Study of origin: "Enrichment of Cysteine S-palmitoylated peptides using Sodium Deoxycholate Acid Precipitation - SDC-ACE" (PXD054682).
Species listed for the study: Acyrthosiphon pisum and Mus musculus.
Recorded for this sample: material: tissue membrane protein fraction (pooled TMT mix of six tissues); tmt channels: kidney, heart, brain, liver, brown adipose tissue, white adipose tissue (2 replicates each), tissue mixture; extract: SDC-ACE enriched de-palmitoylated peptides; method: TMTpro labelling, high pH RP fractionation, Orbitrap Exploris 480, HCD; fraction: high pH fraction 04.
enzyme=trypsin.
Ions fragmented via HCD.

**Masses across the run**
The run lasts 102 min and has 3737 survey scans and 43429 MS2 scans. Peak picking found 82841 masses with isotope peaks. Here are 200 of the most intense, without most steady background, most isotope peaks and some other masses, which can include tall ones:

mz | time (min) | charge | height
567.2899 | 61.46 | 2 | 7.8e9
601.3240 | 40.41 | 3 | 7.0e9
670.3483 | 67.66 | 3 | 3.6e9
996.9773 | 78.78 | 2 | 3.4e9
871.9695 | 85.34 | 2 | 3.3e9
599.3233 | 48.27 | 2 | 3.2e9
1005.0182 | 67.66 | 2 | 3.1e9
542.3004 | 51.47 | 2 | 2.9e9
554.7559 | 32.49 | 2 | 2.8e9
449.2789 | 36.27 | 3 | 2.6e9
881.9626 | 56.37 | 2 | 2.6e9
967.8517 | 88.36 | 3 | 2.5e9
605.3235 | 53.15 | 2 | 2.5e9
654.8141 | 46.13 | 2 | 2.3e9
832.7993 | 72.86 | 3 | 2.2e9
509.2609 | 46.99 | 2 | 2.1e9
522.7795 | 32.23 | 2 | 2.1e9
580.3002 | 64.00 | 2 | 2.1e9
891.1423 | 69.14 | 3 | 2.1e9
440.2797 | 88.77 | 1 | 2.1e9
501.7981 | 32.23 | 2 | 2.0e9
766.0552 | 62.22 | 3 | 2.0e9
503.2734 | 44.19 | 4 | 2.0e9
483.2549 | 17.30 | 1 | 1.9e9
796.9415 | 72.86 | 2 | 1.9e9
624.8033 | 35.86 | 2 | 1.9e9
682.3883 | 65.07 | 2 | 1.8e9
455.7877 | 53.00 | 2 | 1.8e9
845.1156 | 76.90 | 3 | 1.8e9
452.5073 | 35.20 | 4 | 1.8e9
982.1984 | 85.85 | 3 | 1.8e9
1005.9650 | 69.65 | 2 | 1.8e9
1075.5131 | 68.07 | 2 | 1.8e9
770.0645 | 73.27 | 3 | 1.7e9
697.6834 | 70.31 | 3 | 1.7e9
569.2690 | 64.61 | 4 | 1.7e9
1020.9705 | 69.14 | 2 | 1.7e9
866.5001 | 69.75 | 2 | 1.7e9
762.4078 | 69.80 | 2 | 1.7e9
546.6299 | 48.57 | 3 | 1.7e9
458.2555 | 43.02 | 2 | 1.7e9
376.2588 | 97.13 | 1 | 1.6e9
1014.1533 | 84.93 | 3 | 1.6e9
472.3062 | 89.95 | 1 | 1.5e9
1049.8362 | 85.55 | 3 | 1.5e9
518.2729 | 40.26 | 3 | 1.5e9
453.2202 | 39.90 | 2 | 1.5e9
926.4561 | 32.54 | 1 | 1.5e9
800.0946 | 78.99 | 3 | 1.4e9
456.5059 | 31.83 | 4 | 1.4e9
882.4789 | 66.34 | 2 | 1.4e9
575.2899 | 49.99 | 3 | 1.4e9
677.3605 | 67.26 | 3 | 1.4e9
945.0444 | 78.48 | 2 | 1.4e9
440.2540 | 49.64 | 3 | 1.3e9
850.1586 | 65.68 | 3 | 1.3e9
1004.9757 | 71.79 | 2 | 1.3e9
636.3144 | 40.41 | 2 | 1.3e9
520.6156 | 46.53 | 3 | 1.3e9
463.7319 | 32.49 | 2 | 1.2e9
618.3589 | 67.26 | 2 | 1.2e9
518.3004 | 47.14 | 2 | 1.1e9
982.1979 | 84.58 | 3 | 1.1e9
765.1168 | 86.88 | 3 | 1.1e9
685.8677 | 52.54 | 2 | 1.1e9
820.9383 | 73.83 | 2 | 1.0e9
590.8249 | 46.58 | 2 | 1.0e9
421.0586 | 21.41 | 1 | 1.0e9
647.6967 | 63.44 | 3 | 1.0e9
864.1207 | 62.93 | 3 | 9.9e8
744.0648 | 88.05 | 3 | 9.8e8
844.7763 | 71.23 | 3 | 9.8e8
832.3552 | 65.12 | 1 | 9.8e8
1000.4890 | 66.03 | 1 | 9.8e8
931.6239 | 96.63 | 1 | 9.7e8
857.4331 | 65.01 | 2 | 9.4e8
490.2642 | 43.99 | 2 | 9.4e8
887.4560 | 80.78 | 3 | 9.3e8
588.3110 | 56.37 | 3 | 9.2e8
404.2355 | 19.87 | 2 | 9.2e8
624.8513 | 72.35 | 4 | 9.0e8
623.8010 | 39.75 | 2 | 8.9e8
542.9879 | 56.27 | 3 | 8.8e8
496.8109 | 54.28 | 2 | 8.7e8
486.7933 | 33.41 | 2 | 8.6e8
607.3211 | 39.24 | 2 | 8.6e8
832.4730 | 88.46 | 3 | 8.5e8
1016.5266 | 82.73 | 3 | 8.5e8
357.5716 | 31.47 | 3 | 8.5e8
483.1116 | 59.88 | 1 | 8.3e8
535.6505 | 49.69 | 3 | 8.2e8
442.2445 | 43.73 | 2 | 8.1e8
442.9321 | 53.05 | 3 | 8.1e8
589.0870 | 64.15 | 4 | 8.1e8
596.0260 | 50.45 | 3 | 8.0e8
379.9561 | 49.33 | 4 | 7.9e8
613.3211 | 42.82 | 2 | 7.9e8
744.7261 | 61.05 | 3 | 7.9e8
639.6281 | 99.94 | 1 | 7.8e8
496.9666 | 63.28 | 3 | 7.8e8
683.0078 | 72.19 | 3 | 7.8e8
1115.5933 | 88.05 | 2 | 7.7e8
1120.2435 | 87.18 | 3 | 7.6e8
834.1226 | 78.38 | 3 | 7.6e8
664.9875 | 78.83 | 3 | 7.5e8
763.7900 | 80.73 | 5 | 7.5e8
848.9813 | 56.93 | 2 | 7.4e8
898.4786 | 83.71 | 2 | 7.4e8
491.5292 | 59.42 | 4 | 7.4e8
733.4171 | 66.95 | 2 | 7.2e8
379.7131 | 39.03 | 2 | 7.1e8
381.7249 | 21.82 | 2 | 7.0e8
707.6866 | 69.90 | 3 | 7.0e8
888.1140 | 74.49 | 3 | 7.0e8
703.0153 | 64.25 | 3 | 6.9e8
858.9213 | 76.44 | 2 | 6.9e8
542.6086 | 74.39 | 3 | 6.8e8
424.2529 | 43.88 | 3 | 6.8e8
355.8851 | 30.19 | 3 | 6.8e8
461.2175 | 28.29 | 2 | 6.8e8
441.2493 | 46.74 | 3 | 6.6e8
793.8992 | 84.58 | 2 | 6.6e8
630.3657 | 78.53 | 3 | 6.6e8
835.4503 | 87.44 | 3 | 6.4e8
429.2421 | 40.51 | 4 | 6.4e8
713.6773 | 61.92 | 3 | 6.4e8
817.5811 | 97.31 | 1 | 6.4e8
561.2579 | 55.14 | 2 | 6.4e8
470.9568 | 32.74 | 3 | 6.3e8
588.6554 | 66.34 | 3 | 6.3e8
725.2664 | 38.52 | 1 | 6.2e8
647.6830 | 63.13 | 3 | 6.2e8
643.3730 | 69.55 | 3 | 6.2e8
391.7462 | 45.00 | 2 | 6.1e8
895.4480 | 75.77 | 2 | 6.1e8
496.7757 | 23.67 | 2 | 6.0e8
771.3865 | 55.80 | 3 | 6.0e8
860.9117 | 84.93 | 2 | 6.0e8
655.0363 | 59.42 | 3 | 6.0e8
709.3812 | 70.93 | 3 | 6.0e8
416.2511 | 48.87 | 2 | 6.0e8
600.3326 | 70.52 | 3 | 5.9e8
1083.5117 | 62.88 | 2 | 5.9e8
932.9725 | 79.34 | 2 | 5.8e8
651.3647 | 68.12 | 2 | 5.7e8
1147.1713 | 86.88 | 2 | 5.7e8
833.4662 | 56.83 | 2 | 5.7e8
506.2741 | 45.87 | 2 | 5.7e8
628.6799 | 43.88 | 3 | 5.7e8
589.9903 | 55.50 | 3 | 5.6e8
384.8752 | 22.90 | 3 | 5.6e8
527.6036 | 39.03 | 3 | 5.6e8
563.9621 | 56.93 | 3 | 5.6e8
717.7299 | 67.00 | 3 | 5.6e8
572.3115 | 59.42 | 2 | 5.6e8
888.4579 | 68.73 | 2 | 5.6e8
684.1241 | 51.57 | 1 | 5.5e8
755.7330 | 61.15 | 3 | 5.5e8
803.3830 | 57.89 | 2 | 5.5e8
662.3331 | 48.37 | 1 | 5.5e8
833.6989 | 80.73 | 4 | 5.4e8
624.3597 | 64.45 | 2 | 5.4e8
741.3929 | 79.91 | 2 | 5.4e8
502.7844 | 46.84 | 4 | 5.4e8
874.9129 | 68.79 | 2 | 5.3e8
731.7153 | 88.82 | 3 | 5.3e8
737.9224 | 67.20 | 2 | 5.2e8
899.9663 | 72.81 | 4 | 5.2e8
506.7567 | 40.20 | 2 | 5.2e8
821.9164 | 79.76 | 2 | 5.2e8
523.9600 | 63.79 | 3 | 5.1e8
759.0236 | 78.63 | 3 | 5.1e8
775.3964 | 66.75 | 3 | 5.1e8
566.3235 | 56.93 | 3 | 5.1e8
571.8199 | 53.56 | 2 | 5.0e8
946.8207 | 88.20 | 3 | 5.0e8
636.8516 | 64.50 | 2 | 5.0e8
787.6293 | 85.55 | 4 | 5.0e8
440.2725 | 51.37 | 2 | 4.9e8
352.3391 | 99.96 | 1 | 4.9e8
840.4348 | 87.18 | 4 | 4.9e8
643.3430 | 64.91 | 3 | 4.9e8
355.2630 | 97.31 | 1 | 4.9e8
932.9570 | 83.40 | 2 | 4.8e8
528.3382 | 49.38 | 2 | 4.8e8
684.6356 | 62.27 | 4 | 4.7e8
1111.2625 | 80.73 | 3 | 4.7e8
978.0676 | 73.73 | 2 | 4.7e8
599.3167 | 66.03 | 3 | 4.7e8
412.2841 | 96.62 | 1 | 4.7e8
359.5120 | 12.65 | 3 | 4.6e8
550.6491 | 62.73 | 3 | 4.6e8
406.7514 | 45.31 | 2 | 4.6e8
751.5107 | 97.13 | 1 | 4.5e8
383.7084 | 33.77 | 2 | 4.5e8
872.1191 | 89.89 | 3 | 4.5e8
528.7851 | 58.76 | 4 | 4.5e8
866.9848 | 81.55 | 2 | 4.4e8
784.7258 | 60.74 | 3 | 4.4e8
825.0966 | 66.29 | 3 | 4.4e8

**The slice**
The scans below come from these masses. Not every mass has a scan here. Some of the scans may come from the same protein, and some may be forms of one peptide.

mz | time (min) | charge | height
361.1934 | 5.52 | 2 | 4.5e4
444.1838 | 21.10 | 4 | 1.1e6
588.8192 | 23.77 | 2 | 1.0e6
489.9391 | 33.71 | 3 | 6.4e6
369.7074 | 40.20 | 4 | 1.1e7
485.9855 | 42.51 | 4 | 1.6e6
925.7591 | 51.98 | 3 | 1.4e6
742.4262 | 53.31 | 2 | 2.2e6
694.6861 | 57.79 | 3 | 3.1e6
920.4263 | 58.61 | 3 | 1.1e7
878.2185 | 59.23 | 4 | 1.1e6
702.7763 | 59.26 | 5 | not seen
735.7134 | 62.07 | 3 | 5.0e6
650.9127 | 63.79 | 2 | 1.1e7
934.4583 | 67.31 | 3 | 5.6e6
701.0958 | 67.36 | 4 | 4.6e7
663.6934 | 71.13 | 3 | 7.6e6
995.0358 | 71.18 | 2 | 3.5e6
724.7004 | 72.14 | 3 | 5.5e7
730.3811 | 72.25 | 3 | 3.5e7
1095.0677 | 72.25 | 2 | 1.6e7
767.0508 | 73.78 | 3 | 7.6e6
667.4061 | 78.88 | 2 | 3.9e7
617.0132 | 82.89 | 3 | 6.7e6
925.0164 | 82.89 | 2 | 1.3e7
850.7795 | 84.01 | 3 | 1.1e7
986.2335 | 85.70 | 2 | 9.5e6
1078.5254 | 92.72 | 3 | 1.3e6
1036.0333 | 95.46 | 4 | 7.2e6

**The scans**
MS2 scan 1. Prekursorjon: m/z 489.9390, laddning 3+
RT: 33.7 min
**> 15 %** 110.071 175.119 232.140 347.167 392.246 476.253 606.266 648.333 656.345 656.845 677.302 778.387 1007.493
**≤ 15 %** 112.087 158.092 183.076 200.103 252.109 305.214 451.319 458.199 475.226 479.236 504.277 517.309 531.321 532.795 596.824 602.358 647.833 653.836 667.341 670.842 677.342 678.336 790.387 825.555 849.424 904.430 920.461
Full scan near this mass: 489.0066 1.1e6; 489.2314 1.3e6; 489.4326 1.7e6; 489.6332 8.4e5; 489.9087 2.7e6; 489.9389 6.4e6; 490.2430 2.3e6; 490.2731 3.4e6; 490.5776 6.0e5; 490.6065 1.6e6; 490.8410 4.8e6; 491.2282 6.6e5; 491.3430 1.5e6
Fragment matches:
112.087: imm(R-NH3)
158.092: y1-NH3
175.119: y1
305.214: tag ion
476.253: b6²⁺
517.309: y4
531.321: b2-NH3
532.795: b7²⁺
596.824: b8²⁺
602.358: b3-NH3
677.342: y5
778.387: y6
849.424: y7
920.461: y8
1007.493: y9
Ranking:
1. [+304.2071]-RSAATC[+57.0215]LQTR - almost certain, 99%

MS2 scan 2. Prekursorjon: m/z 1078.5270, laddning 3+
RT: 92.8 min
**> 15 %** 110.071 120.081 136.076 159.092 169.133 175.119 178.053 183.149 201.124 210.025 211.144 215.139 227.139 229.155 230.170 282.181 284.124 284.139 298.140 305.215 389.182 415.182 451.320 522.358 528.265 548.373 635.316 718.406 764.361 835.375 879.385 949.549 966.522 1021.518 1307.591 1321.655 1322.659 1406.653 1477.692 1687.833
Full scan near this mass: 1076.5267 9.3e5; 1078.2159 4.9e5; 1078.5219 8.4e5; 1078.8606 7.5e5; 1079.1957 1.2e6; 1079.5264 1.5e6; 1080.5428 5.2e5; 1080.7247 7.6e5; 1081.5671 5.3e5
Fragment matches:
120.081: imm(F)
159.092: imm(W)
175.119: y1
282.181: PIA internal
415.182: MPW internal
528.265: MPWL internal
635.316: y5
764.361: y6
835.375: b8
879.385: y7
1307.591: y11
1406.653: y12
1477.692: y13
1687.833: y15
Ranking:
1. TAGAQFQMPWLESVPIAVSNNIDESELMR - highly likely, 90%

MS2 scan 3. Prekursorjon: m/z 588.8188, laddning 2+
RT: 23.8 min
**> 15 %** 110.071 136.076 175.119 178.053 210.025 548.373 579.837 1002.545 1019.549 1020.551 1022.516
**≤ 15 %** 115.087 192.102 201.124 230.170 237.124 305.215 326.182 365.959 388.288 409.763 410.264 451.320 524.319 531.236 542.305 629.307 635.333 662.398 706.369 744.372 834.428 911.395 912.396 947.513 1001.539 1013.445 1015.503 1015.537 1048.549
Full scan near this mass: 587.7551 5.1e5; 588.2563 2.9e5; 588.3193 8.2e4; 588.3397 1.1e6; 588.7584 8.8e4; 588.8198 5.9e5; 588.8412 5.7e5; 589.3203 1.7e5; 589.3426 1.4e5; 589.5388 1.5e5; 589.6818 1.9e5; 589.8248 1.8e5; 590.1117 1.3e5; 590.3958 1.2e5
Fragment matches:
175.119: y1
305.215: tag ion
326.182: y3-NH3
542.305: y5
635.333: b3
706.369: b4
834.428: b5
Ranking:
1. [+304.2071]-NSEAQPAR - highly likely, 90%

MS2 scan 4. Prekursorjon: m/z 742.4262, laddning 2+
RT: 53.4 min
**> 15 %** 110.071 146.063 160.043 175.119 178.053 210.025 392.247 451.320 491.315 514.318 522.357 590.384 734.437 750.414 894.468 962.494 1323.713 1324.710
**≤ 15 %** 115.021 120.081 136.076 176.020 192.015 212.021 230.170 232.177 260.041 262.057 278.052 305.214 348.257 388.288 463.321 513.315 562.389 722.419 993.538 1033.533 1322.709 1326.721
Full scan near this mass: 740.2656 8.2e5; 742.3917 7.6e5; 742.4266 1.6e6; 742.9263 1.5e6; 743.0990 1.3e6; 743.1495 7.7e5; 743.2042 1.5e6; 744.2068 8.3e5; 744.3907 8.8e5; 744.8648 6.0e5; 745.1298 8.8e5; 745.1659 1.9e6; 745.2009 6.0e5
Fragment matches:
305.214: tag ion
392.247: b1
451.320: y1
463.321: a2
491.315: b2
522.357: y2
562.389: a3
590.384: b3
722.419: a4
734.437: y4
750.414: b4
894.468: y5
962.494: b6
993.538: y6
1033.533: b7
Ranking:
1. [+304.2071]-SVVC[+57.0215]PDAK[+304.2071] - almost certain, 99%

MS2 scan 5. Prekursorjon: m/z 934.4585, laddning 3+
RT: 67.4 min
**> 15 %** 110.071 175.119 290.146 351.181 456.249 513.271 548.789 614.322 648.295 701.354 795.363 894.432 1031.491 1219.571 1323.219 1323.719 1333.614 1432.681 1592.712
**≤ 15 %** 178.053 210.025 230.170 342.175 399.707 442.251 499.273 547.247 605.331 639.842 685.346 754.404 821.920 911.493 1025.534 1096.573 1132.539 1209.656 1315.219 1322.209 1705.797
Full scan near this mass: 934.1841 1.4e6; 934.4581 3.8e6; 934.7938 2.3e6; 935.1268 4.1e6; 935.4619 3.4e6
Fragment matches:
110.071: imm(H)
175.119: y1
290.146: y2
342.175: b4-H2O²⁺
351.181: b4²⁺
399.707: b5²⁺
456.249: b6²⁺
513.271: b7²⁺
547.247: y5
548.789: b8²⁺
605.331: b9²⁺
614.322: b3
648.295: y6
685.346: b10²⁺
701.354: b4
795.363: y7
894.432: y8
911.493: b6
1025.534: b7
1031.491: y9
1096.573: b8
1132.539: y10
1209.656: b9
1219.571: y11
1333.614: y12
1432.681: y13
1592.712: y14
1705.797: y15
Ranking:
1. [+304.2071]-GHDSPINAIC[+57.0215]VNSTHVFTAADDR - almost certain, 99%

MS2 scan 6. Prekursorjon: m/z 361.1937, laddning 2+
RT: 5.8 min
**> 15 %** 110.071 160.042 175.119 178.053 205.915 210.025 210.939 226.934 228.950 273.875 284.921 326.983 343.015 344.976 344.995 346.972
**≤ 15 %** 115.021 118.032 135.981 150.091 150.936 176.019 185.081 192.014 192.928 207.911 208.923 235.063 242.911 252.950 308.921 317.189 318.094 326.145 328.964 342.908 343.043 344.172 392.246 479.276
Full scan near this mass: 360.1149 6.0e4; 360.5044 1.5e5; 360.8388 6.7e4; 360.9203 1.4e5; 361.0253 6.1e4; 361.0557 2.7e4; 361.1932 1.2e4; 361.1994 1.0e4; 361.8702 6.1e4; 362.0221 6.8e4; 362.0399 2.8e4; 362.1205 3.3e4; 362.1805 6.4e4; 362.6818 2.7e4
Fragment matches: no ion series assigned
Ranking: none found

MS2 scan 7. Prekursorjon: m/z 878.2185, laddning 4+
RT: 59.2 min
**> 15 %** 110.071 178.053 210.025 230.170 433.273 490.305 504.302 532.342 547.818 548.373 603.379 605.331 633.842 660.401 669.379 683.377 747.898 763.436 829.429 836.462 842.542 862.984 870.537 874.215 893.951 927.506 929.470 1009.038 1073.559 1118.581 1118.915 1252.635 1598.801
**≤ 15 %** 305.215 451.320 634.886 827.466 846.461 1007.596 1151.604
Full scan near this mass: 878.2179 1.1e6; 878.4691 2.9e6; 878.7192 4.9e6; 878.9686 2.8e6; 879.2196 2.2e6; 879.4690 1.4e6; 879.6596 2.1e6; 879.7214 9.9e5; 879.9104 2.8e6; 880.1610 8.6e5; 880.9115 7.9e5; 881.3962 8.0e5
Fragment matches:
110.071: imm(H)
305.215: tag ion
433.273: b1
451.320: y1
504.302: b7²⁺
532.342: b2
547.818: b8²⁺
548.373: y2
603.379: b3
634.886: y5²⁺
660.401: b4
763.436: y8²⁺
827.466: y9²⁺
836.462: y4
842.542: a6
862.984: y10²⁺
870.537: b6
927.506: y11²⁺
1007.596: b7
1009.038: y12²⁺
1073.559: y13²⁺
1151.604: y15²⁺
Ranking:
1. [+304.2071]-QVAGPLHSNGVEYEAQGAEK[+304.2071]C[+57.0215]QPK[+304.2071] - almost certain, 99%

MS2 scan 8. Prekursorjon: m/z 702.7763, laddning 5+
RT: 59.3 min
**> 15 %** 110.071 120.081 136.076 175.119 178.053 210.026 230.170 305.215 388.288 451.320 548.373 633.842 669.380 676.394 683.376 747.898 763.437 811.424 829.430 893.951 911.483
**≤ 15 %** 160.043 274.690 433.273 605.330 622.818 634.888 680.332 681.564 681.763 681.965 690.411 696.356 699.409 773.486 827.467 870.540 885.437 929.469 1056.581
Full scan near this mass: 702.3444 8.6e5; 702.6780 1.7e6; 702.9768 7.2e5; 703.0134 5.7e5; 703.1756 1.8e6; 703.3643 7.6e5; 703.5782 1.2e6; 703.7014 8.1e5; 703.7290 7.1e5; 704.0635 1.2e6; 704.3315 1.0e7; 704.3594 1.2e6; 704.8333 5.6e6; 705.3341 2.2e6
Same neutral mass as scan 7, in a different charge state and at about the same time. Recurring here: scan 7's b1, b6, y1, y2, y5²⁺, y8²⁺ and y9²⁺.
Fragment matches:
110.071: imm(H)
136.076: imm(Y)
274.690: y2²⁺
305.215: tag ion
433.273: b1
451.320: y1
548.373: y2
634.888: y5²⁺
690.411: GAEK[+304.2071] internal
699.409: y6²⁺
763.437: y8²⁺
827.467: y9²⁺
870.540: b6
Ranking:
1. [+304.2071]-QVAGPLHSNGVEYEAQGAEK[+304.2071]C[+57.0215]QPK[+304.2071] - highly likely, 90%

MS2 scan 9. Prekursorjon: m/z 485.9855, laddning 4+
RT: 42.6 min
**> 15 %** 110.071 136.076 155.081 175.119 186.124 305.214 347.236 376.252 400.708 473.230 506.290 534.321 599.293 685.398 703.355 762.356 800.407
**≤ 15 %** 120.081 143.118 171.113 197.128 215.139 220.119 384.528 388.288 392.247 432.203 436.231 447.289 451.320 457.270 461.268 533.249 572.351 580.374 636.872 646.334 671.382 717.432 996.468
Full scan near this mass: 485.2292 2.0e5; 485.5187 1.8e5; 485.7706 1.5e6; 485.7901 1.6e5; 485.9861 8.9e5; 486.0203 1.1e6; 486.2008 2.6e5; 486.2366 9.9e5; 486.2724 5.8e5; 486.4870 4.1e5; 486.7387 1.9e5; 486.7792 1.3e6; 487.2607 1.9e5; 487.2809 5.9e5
Fragment matches:
110.071: imm(H)
120.081: imm(F)
136.076: imm(Y)
175.119: y1
305.214: tag ion
376.252: b1
436.231: y3
447.289: b2
473.230: b6²⁺
534.321: b3
599.293: y4
671.382: b4
762.356: y5
996.468: y7
Ranking:
1. [+304.2071]-AASHC[+57.0215]NPHYYFNR - almost certain, 99%

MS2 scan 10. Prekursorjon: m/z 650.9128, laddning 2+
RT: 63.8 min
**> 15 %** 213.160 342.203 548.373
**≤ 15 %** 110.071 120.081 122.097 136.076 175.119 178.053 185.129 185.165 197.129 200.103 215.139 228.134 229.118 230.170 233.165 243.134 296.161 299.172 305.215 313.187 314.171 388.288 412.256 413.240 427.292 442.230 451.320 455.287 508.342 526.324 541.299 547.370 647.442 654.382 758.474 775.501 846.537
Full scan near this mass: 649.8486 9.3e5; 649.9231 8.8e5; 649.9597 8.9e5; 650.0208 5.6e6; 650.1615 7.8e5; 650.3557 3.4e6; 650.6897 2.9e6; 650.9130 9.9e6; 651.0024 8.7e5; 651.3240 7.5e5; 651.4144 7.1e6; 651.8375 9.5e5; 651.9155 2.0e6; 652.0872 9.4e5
Fragment matches:
185.129: IA internal
185.165: a2
197.129: VP internal
200.103: AQ internal
213.160: b2
215.139: EI-CO internal
228.134: QV internal
229.118: VE internal
243.134: EI internal
296.161: EIA-H2O internal
299.172: AQV internal
305.215: tag ion
313.187: IAQ internal
314.171: EIA internal
342.203: b3
412.256: IAQV internal
413.240: VEIA internal
427.292: a4
442.230: EIAQ internal
451.320: y1
455.287: b4
526.324: b5
548.373: y2
647.442: y3
654.382: b6
758.474: y4-NH3
775.501: y4
846.537: y5
Ranking:
1. LVEIAQVPK[+304.2071] - almost certain, 99%

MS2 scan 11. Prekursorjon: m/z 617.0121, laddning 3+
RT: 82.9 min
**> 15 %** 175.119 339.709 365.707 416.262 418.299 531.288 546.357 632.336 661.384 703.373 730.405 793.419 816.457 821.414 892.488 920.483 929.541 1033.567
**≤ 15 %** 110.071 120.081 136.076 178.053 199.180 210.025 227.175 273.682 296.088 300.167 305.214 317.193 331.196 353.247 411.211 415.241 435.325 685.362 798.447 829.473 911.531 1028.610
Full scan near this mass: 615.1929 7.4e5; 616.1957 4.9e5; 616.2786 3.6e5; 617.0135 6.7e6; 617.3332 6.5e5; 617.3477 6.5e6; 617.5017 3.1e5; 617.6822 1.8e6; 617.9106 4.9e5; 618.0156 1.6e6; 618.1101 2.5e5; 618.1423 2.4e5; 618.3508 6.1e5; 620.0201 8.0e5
Fragment matches:
175.119: y1
199.180: LL-CO internal
227.175: LL internal
300.167: y3-NH3
305.214: tag ion
317.193: y3
416.262: y4
418.299: b1
531.288: y5
546.357: b2
632.336: y6
661.384: b3
685.362: y7-H2O
703.373: y7
793.419: a4
798.447: y8-H2O
816.457: y8
821.414: b4
892.488: a5
911.531: y9-H2O
920.483: b5
929.541: y9
1028.610: y10
1033.567: b6
Ranking:
1. [+304.2071]-LQDC[+57.0215]VLLATDVAAR - almost certain, 99%

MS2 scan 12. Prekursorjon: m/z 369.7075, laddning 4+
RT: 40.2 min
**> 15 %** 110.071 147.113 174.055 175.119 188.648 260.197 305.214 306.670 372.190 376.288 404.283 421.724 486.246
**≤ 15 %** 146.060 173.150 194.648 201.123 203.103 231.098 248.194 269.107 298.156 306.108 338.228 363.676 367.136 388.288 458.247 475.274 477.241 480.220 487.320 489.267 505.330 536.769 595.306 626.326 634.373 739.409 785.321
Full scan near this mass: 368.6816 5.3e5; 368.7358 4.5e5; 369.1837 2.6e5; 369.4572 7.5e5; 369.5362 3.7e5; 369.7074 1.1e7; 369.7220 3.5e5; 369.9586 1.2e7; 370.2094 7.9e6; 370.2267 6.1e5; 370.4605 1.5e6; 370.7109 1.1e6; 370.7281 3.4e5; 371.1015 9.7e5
Fragment matches:
110.071: imm(H)
175.119: y1
203.103: TE-CO internal
231.098: TE internal
269.107: MH internal
298.156: y5-NH3²⁺
305.214: tag ion
306.670: y5²⁺
363.676: y6-NH3²⁺
372.190: y6²⁺
376.288: a1
404.283: b1
421.724: y7²⁺
458.247: y4-NH3
475.274: y4
477.241: y8-H2O²⁺
486.246: y8²⁺
487.320: b2-H2O
505.330: b2
536.769: y9²⁺
595.306: y5-NH3
634.373: b3
Ranking:
1. [+304.2071]-VTEVMHSGRR - almost certain, 99%

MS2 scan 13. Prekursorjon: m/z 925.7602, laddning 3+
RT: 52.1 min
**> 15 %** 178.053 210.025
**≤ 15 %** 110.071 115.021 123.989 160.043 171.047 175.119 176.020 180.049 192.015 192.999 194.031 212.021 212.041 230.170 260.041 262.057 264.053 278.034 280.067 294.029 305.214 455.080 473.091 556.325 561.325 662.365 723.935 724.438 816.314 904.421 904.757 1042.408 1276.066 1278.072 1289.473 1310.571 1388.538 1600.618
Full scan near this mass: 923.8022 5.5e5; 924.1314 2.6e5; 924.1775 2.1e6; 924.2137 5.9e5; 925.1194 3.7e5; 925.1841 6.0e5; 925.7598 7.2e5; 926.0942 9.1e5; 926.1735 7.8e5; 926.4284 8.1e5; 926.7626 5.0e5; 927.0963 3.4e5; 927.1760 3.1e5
Fragment matches:
175.119: y1
305.214: tag ion
556.325: b4²⁺
816.314: y6
904.421: p-CH4SO³⁺
1042.408: y8
1289.473: y10
1388.538: y11
1600.618: y13-CH4SO
Ranking:
1. [+304.2071]-VK[+304.2071]C[+57.0215]DM[+15.9949]EVSC[+57.0215]PEGYTC[+57.0215]C[+57.0215]R - highly likely, 85%

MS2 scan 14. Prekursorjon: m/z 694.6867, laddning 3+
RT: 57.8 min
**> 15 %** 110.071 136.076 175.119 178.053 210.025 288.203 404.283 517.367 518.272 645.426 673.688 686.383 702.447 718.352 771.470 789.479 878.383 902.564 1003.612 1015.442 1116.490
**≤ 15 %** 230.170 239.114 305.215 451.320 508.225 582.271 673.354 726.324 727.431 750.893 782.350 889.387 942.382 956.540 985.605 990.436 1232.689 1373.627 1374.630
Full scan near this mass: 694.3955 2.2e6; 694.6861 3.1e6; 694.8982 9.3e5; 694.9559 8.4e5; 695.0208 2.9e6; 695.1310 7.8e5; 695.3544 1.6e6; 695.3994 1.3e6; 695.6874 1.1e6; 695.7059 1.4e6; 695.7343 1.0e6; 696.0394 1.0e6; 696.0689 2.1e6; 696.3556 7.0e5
Fragment matches:
110.071: imm(H)
136.076: imm(Y)
175.119: y1
239.114: TH internal
305.215: tag ion
404.283: b1
517.367: b2
518.272: y4-CH4SO
582.271: y4
645.426: b3
673.354: p-CH4SO³⁺
673.688: p-CH4SO³⁺ 13C
702.447: b4
718.352: y6-CH4SO
750.893: b11²⁺
771.470: b5-H2O
782.350: y6
789.479: b5
878.383: y7-CH4SO
902.564: b6
942.382: y7
985.605: b7-H2O
1003.612: b7
1015.442: y8-CH4SO
1116.490: y9-CH4SO
1373.627: y12-CH4SO
1374.630: y12-CH4SO 13C
Ranking:
1. [+304.2071]-VLQGSITHC[+57.0215]AEPYM[+15.9949]R - almost certain, 99%

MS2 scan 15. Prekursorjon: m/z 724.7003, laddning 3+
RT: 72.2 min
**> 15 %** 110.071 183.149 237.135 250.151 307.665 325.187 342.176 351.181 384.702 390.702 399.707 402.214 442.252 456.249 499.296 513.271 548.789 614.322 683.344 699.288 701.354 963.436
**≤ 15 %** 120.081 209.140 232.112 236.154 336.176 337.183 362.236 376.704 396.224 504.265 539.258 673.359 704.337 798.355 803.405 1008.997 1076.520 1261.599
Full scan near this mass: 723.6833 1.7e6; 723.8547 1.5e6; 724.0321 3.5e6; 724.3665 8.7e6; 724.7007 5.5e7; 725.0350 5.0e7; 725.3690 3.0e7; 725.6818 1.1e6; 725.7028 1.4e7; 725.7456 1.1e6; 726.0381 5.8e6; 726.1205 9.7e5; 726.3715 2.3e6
Against scan 5, the neutral mass is about 629.27 Da lighter. Recurring here: that scan's b3, b4, b4²⁺, b5²⁺, b6²⁺, b7²⁺ and b8²⁺. Moved by the same mass: that scan's y9 to 402.214 (y3 here), y12 to 704.337 (y6 here), y13 to 803.405 (y7 here), y14 to 963.436 (y8 here), y15 to 1076.520 (y9 here).
Fragment matches:
110.071: imm(H)
120.081: imm(F)
209.140: HV-CO internal
237.135: HV internal
250.151: b2²⁺
307.665: b3²⁺
325.187: PIN internal
342.176: b4-H2O²⁺
351.181: b4²⁺
362.236: b1
390.702: b5-H2O²⁺
396.224: PINA internal
399.707: b5²⁺
402.214: y3
456.249: b6²⁺
499.296: b2
504.265: b7-H2O²⁺
513.271: b7²⁺
548.789: b8²⁺
614.322: b3
673.359: a4
683.344: b4-H2O
701.354: b4
704.337: y6
803.405: y7
963.436: y8
1076.520: y9
1261.599: y11
Ranking:
1. [+304.2071]-GHDSPINAIC[+57.0215]VNSTHVF - almost certain, 99%

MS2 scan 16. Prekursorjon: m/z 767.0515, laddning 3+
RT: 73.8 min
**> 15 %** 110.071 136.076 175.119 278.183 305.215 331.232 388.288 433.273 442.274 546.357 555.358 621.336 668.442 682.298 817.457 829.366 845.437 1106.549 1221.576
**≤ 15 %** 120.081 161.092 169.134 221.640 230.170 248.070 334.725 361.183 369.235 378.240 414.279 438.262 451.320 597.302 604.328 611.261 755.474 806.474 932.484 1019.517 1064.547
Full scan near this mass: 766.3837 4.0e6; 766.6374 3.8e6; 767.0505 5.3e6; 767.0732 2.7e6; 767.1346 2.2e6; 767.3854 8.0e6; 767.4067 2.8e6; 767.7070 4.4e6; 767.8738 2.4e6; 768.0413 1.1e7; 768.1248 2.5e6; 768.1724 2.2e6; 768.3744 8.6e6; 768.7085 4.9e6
Fragment matches:
110.071: imm(H)
120.081: imm(F)
136.076: imm(Y)
175.119: y1
221.640: b1²⁺
248.070: SC[+57.0215] internal
278.183: b2²⁺
305.215: tag ion
334.725: b3²⁺
361.183: y3
369.235: b4-H2O²⁺
378.240: b4²⁺
414.279: a1
442.274: b1
555.358: b2
597.302: b7²⁺
621.336: y5
668.442: b3
755.474: b4
817.457: y7
932.484: y8
1019.517: y9
1106.549: y10
1221.576: y11
Ranking:
1. [+304.2071]-HLLSC[+57.0215]YDSSDPVFLGER - almost certain, 99%

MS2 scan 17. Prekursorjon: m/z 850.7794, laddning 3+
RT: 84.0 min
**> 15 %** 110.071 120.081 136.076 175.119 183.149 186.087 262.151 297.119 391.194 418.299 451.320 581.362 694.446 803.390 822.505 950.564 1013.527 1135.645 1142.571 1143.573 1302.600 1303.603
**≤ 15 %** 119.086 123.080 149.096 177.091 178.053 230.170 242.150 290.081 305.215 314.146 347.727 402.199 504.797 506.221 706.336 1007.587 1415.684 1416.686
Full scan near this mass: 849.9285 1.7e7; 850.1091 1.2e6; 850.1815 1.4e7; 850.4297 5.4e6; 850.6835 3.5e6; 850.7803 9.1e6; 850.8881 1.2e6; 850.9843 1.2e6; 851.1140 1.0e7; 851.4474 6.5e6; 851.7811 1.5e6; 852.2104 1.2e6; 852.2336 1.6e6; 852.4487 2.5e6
Fragment matches:
136.076: imm(Y)
175.119: y1
186.087: QG internal
242.150: LQ internal
262.151: y2
290.081: C[+57.0215]E internal
305.215: tag ion
314.146: QQG internal
391.194: y3
402.199: y7²⁺
418.299: b1
506.221: y4
581.362: b2
694.446: b3
706.336: y6
803.390: y7
822.505: b4
950.564: b5
1007.587: b6
1013.527: y9
1135.645: b7
1142.571: y10
1143.573: y10 13C
1302.600: y11
1303.603: y11 13C
1415.684: y12
1416.686: y12 13C
Ranking:
1. [+304.2071]-LYLQQGQLC[+57.0215]EPLPSLDESR - almost certain, 99%

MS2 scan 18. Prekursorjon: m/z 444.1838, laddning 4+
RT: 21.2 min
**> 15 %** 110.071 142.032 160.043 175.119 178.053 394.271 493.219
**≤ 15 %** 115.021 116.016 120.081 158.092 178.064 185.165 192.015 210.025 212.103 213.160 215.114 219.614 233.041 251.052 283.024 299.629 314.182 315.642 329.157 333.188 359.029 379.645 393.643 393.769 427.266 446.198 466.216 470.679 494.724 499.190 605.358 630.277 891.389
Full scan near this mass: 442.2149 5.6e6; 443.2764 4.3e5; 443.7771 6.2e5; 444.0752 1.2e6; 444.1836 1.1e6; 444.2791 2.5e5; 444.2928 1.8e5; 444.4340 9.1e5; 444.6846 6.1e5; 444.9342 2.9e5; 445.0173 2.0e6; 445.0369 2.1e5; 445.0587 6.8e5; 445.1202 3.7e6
Fragment matches:
110.071: imm(H)
120.081: imm(F)
158.092: y1-NH3
175.119: y1
212.103: PGG internal
315.642: y5²⁺
329.157: b3
333.188: y3
393.643: b6²⁺
446.198: y8²⁺
466.216: b4
470.679: b8²⁺
493.219: y4
494.724: y9²⁺
499.190: b9²⁺
630.277: y5
891.389: y8
Ranking:
1. DGRHC[+57.0215]C[+57.0215]PGGFHC[+57.0215]SAR - almost certain, 99%

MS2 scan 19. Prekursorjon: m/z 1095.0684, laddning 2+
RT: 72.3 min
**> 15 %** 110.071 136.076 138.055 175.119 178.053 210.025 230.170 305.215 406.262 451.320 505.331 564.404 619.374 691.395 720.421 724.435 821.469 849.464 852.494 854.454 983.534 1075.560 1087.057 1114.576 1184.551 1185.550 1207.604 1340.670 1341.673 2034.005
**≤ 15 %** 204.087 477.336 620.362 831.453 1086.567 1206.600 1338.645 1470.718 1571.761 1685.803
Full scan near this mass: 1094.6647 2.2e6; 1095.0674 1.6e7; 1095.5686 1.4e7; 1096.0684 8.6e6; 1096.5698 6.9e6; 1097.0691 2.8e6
Fragment matches:
305.215: tag ion
406.262: b1
451.320: y1
477.336: a2
505.331: b2
564.404: y2
619.374: b3
720.421: b4
724.435: y3
821.469: a5
831.453: b5-H2O
849.464: b5
852.494: y4
983.534: y5
1075.560: b7
1114.576: y6
1206.600: b8
1207.604: b8 13C
1340.670: y8
1341.673: y8 13C
Ranking:
1. [+304.2071]-TVNTEPEMMQC[+57.0215]LK[+304.2071] - almost certain, 99%

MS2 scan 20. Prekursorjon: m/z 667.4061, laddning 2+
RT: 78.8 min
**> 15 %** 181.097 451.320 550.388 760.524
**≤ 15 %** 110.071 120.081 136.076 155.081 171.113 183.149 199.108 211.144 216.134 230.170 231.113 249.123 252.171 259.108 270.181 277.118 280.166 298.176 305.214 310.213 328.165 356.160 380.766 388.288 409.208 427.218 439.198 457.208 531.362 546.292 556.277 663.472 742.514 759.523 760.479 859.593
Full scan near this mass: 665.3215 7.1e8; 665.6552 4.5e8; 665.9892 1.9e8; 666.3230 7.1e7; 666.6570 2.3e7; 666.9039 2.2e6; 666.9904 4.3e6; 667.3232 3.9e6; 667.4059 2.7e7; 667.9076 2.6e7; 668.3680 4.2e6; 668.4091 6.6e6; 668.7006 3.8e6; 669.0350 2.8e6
Fragment matches:
120.081: imm(F)
171.113: PT-CO internal
181.097: PT-H2O internal
183.149: PL-CO internal
199.108: PT internal
211.144: PL internal
249.123: a2
259.108: b2-H2O
277.118: b2
280.166: PTV-H2O internal
298.176: PTV internal
305.214: tag ion
310.213: VPL internal
356.160: b3-H2O
380.766: y4²⁺
451.320: y1
457.208: b4-H2O
550.388: y2
556.277: b5-H2O
663.472: y3
742.514: y4-H2O
760.524: y4
859.593: y5
Ranking:
1. EFPTVPLVK[+304.2071] - almost certain, 99%

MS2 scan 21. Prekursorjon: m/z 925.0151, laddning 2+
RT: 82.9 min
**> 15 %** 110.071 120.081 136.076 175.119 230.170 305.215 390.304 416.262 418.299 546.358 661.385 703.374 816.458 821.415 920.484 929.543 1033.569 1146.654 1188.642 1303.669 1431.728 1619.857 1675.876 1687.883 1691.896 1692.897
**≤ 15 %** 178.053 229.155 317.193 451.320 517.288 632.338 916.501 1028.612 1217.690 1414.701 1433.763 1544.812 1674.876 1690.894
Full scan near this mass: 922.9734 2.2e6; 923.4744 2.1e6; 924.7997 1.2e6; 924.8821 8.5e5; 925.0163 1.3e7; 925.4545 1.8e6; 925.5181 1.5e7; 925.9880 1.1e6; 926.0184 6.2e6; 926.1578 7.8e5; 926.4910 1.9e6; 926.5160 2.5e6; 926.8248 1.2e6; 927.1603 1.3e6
The same neutral mass as scan 11, in a different charge state and at about the same time. Recurring here: scan 11's y1, y3, y4, y6, y7, y8, y9 and y10.
Fragment matches:
175.119: y1
305.215: tag ion
317.193: y3
390.304: a1
416.262: y4
418.299: b1
546.358: b2
632.338: y6
661.385: b3
703.374: y7
816.458: y8
821.415: b4
916.501: p-NH3²⁺
920.484: b5
929.543: y9
1028.612: y10
1033.569: b6
1146.654: b7
1188.642: y11
1217.690: b8
1303.669: y12
1414.701: y13-NH3
1431.728: y13
1433.763: b10
Ranking:
1. [+304.2071]-LQDC[+57.0215]VLLATDVAAR - almost certain, 99%

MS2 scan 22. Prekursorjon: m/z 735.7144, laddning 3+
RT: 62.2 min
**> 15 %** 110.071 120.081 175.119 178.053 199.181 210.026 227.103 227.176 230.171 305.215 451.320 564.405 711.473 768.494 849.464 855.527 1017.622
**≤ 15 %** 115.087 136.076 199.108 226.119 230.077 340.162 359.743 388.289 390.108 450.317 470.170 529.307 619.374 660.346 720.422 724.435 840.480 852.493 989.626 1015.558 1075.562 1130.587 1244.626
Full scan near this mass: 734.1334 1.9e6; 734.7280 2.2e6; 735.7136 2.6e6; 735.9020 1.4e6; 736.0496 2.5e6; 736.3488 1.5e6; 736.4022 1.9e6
Compared with scan 19, the neutral mass is about 16.00 Da heavier. Recurring here: scan 19's b3, b4, b5, b7, y1, y2, y3 and y4.
Fragment matches:
305.215: tag ion
451.320: y1
564.405: y2
619.374: b3
720.422: b4
724.435: y3
849.464: b5
852.493: y4
1075.562: b7
Ranking:
1. [+304.2071]-TVNTEPEMM[+15.9949]QC[+57.0215]LK[+304.2071] - about even, 60%
2. [+304.2071]-TVNTEPEM[+15.9949]MQC[+57.0215]LK[+304.2071] - about even, 40%
Positional isomers that this scan does not fully resolve.

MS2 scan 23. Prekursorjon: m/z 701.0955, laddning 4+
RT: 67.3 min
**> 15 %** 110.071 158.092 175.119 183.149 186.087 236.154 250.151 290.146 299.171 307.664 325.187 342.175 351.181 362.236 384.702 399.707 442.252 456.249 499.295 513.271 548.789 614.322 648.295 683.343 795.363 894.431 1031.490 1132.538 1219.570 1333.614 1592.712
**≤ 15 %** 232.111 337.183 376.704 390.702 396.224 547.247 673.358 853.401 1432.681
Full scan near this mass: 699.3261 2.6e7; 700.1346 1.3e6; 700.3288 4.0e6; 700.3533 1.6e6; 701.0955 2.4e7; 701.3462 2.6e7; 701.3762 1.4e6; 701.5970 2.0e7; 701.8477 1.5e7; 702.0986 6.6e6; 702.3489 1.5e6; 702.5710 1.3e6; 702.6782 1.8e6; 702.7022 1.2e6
The same neutral mass as scan 5, in a different charge state and at about the same time. Recurring here: scan 5's y7, y8, y9, y10, y11, y12, y13 and y14.
Fragment matches:
110.071: imm(H)
158.092: y1-NH3
175.119: y1
186.087: NA internal
250.151: b2²⁺
290.146: y2
299.171: INA internal
307.664: b3²⁺
325.187: PIN internal
342.175: b4-H2O²⁺
351.181: b4²⁺
362.236: b1
390.702: b5-H2O²⁺
396.224: PINA internal
399.707: b5²⁺
456.249: b6²⁺
499.295: b2
513.271: b7²⁺
547.247: y5
548.789: b8²⁺
614.322: b3
648.295: y6
683.343: b4-H2O
795.363: y7
853.401: y15²⁺
894.431: y8
1031.490: y9
1132.538: y10
1219.570: y11
1333.614: y12
1432.681: y13
1592.712: y14
Ranking:
1. [+304.2071]-GHDSPINAIC[+57.0215]VNSTHVFTAADDR - almost certain, 99%

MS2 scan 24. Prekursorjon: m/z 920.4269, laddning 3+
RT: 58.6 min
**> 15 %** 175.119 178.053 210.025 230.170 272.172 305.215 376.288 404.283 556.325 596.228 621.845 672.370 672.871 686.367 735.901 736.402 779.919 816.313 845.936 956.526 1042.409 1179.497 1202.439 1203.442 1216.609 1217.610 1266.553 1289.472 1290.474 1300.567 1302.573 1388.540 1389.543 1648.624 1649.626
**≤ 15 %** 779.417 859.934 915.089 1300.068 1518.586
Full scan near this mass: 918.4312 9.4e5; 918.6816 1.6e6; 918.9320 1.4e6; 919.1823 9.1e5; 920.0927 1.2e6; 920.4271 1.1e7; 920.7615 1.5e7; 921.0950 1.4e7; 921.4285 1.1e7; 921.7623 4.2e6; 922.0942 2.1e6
Compared with scan 13, the neutral mass is about 16.00 Da lighter. Shared peaks include scan 13's b4²⁺, y1, y6, y8, y10 and y11.
Fragment matches:
175.119: y1
305.215: tag ion
376.288: a1
404.283: b1
556.325: b4²⁺
596.228: y4
621.845: b5²⁺
686.367: b6²⁺
735.901: b7²⁺
736.402: b7²⁺ 13C
779.417: b8²⁺
779.919: b8²⁺ 13C
816.313: y6
1042.409: y8
1202.439: y9
1203.442: y9 13C
1289.472: y10
1290.474: y10 13C
1388.540: y11
1389.543: y11 13C
1648.624: y13
1649.626: y13 13C
Ranking:
1. [+304.2071]-VK[+304.2071]C[+57.0215]DMEVSC[+57.0215]PEGYTC[+57.0215]C[+57.0215]R - almost certain, 99%

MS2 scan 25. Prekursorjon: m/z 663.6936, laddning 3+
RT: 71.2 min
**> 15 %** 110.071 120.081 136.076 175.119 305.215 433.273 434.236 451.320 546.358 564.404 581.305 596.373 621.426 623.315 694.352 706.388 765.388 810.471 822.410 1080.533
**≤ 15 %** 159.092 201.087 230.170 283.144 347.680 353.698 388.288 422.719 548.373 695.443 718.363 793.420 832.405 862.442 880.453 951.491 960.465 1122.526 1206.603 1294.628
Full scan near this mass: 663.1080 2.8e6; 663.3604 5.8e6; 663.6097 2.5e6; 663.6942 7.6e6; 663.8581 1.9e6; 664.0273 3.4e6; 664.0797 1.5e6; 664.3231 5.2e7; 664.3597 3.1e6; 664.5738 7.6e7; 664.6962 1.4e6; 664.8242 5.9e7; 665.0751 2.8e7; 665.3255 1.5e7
Fragment matches:
305.215: tag ion
433.273: b1
451.320: y1
546.358: b2
564.404: y2
695.443: y3
706.388: b3
793.420: b4
810.471: y4
862.442: b5-H2O
880.453: b5
951.491: b6
1080.533: b7
1294.628: b9
Ranking:
1. [+304.2071]-QLC[+57.0215]SSAEVDMIK[+304.2071] - almost certain, 99%

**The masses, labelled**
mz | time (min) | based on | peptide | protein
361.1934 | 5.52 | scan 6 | not assigned | -
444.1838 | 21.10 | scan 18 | DGRHC[+57.0215]C[+57.0215]PGGFHC[+57.0215]SAR | Grn
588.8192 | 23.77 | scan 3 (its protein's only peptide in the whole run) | [+304.2071]-NSEAQPAR | Scap (rests on one peptide)
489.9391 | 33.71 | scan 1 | [+304.2071]-RSAATC[+57.0215]LQTR | Pdp1
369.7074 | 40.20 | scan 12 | [+304.2071]-VTEVMHSGRR | Dock9
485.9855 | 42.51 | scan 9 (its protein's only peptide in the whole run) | [+304.2071]-AASHC[+57.0215]NPHYYFNR | P2rx5 (rests on one peptide)
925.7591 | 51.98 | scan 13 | [+304.2071]-VK[+304.2071]C[+57.0215]DM[+15.9949]EVSC[+57.0215]PEGYTC[+57.0215]C[+57.0215]R | Grn
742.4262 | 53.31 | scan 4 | [+304.2071]-SVVC[+57.0215]PDAK[+304.2071] | Grn
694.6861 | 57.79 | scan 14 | [+304.2071]-VLQGSITHC[+57.0215]AEPYM[+15.9949]R | Dock9
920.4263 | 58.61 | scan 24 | [+304.2071]-VK[+304.2071]C[+57.0215]DMEVSC[+57.0215]PEGYTC[+57.0215]C[+57.0215]R | Grn
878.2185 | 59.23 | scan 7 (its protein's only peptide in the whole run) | [+304.2071]-QVAGPLHSNGVEYEAQGAEK[+304.2071]C[+57.0215]QPK[+304.2071] | Slc38a4 (rests on one peptide)
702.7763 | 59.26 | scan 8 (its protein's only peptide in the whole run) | [+304.2071]-QVAGPLHSNGVEYEAQGAEK[+304.2071]C[+57.0215]QPK[+304.2071] | Slc38a4 (rests on one peptide)
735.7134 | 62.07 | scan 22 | [+304.2071]-TVNTEPEMM[+15.9949]QC[+57.0215]LK[+304.2071] (site uncertain) | Kif21a
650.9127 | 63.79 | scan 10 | LVEIAQVPK[+304.2071] | Ugp2
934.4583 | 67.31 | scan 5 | [+304.2071]-GHDSPINAIC[+57.0215]VNSTHVFTAADDR | Kif21a
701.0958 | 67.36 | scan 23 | [+304.2071]-GHDSPINAIC[+57.0215]VNSTHVFTAADDR | Kif21a
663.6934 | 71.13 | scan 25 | [+304.2071]-QLC[+57.0215]SSAEVDMIK[+304.2071] | Dock9
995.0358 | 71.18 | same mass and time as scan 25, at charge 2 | [+304.2071]-QLC[+57.0215]SSAEVDMIK[+304.2071] | Dock9
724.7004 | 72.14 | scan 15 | [+304.2071]-GHDSPINAIC[+57.0215]VNSTHVF | Kif21a
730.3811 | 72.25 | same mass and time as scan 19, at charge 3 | [+304.2071]-TVNTEPEMMQC[+57.0215]LK[+304.2071] | Kif21a
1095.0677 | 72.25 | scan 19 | [+304.2071]-TVNTEPEMMQC[+57.0215]LK[+304.2071] | Kif21a
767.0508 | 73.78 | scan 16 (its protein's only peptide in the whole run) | [+304.2071]-HLLSC[+57.0215]YDSSDPVFLGER | B3glct (rests on one peptide)
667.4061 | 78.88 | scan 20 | EFPTVPLVK[+304.2071] | Ugp2
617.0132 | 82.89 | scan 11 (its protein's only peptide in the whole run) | [+304.2071]-LQDC[+57.0215]VLLATDVAAR | Ddx24 (rests on one peptide)
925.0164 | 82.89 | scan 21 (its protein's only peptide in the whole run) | [+304.2071]-LQDC[+57.0215]VLLATDVAAR | Ddx24 (rests on one peptide)
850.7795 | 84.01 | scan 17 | [+304.2071]-LYLQQGQLC[+57.0215]EPLPSLDESR | Naprt
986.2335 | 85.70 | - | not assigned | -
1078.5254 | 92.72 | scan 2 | TAGAQFQMPWLESVPIAVSNNIDESELMR | Naprt
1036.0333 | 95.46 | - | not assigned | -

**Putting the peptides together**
- Scans 2 and 17: 2 peptides of Nicotinate phosphoribosyltransferase (Naprt, Q8CC86). These scans cover residues 337-365 and 476-494 of its 538 residues.
- Scans 4, 13, 18 and 24: 3 peptides of Progranulin (Grn, P28798). These scans cover residues 204-211, 280-296 and 550-564 of its 589 residues.
- Scans 5, 15, 19, 22 and 23: 3 peptides of Kinesin-like protein KIF21A (Kif21a, Q9QXL2). These scans cover residues 194-206 and 1622-1644 of its 1672 residues.
- Scans 10 and 20: 2 peptides of UTP--glucose-1-phosphate uridylyltransferase (Ugp2, Q91ZJ5). These scans cover residues 304-312 and 423-431 of its 508 residues.
- Scans 12, 14 and 25: 3 peptides of Dedicator of cytokinesis protein 9 (Dock9, Q8BIK4). These scans cover residues 491-505, 1754-1763 and 1950-1961 of its 2055 residues.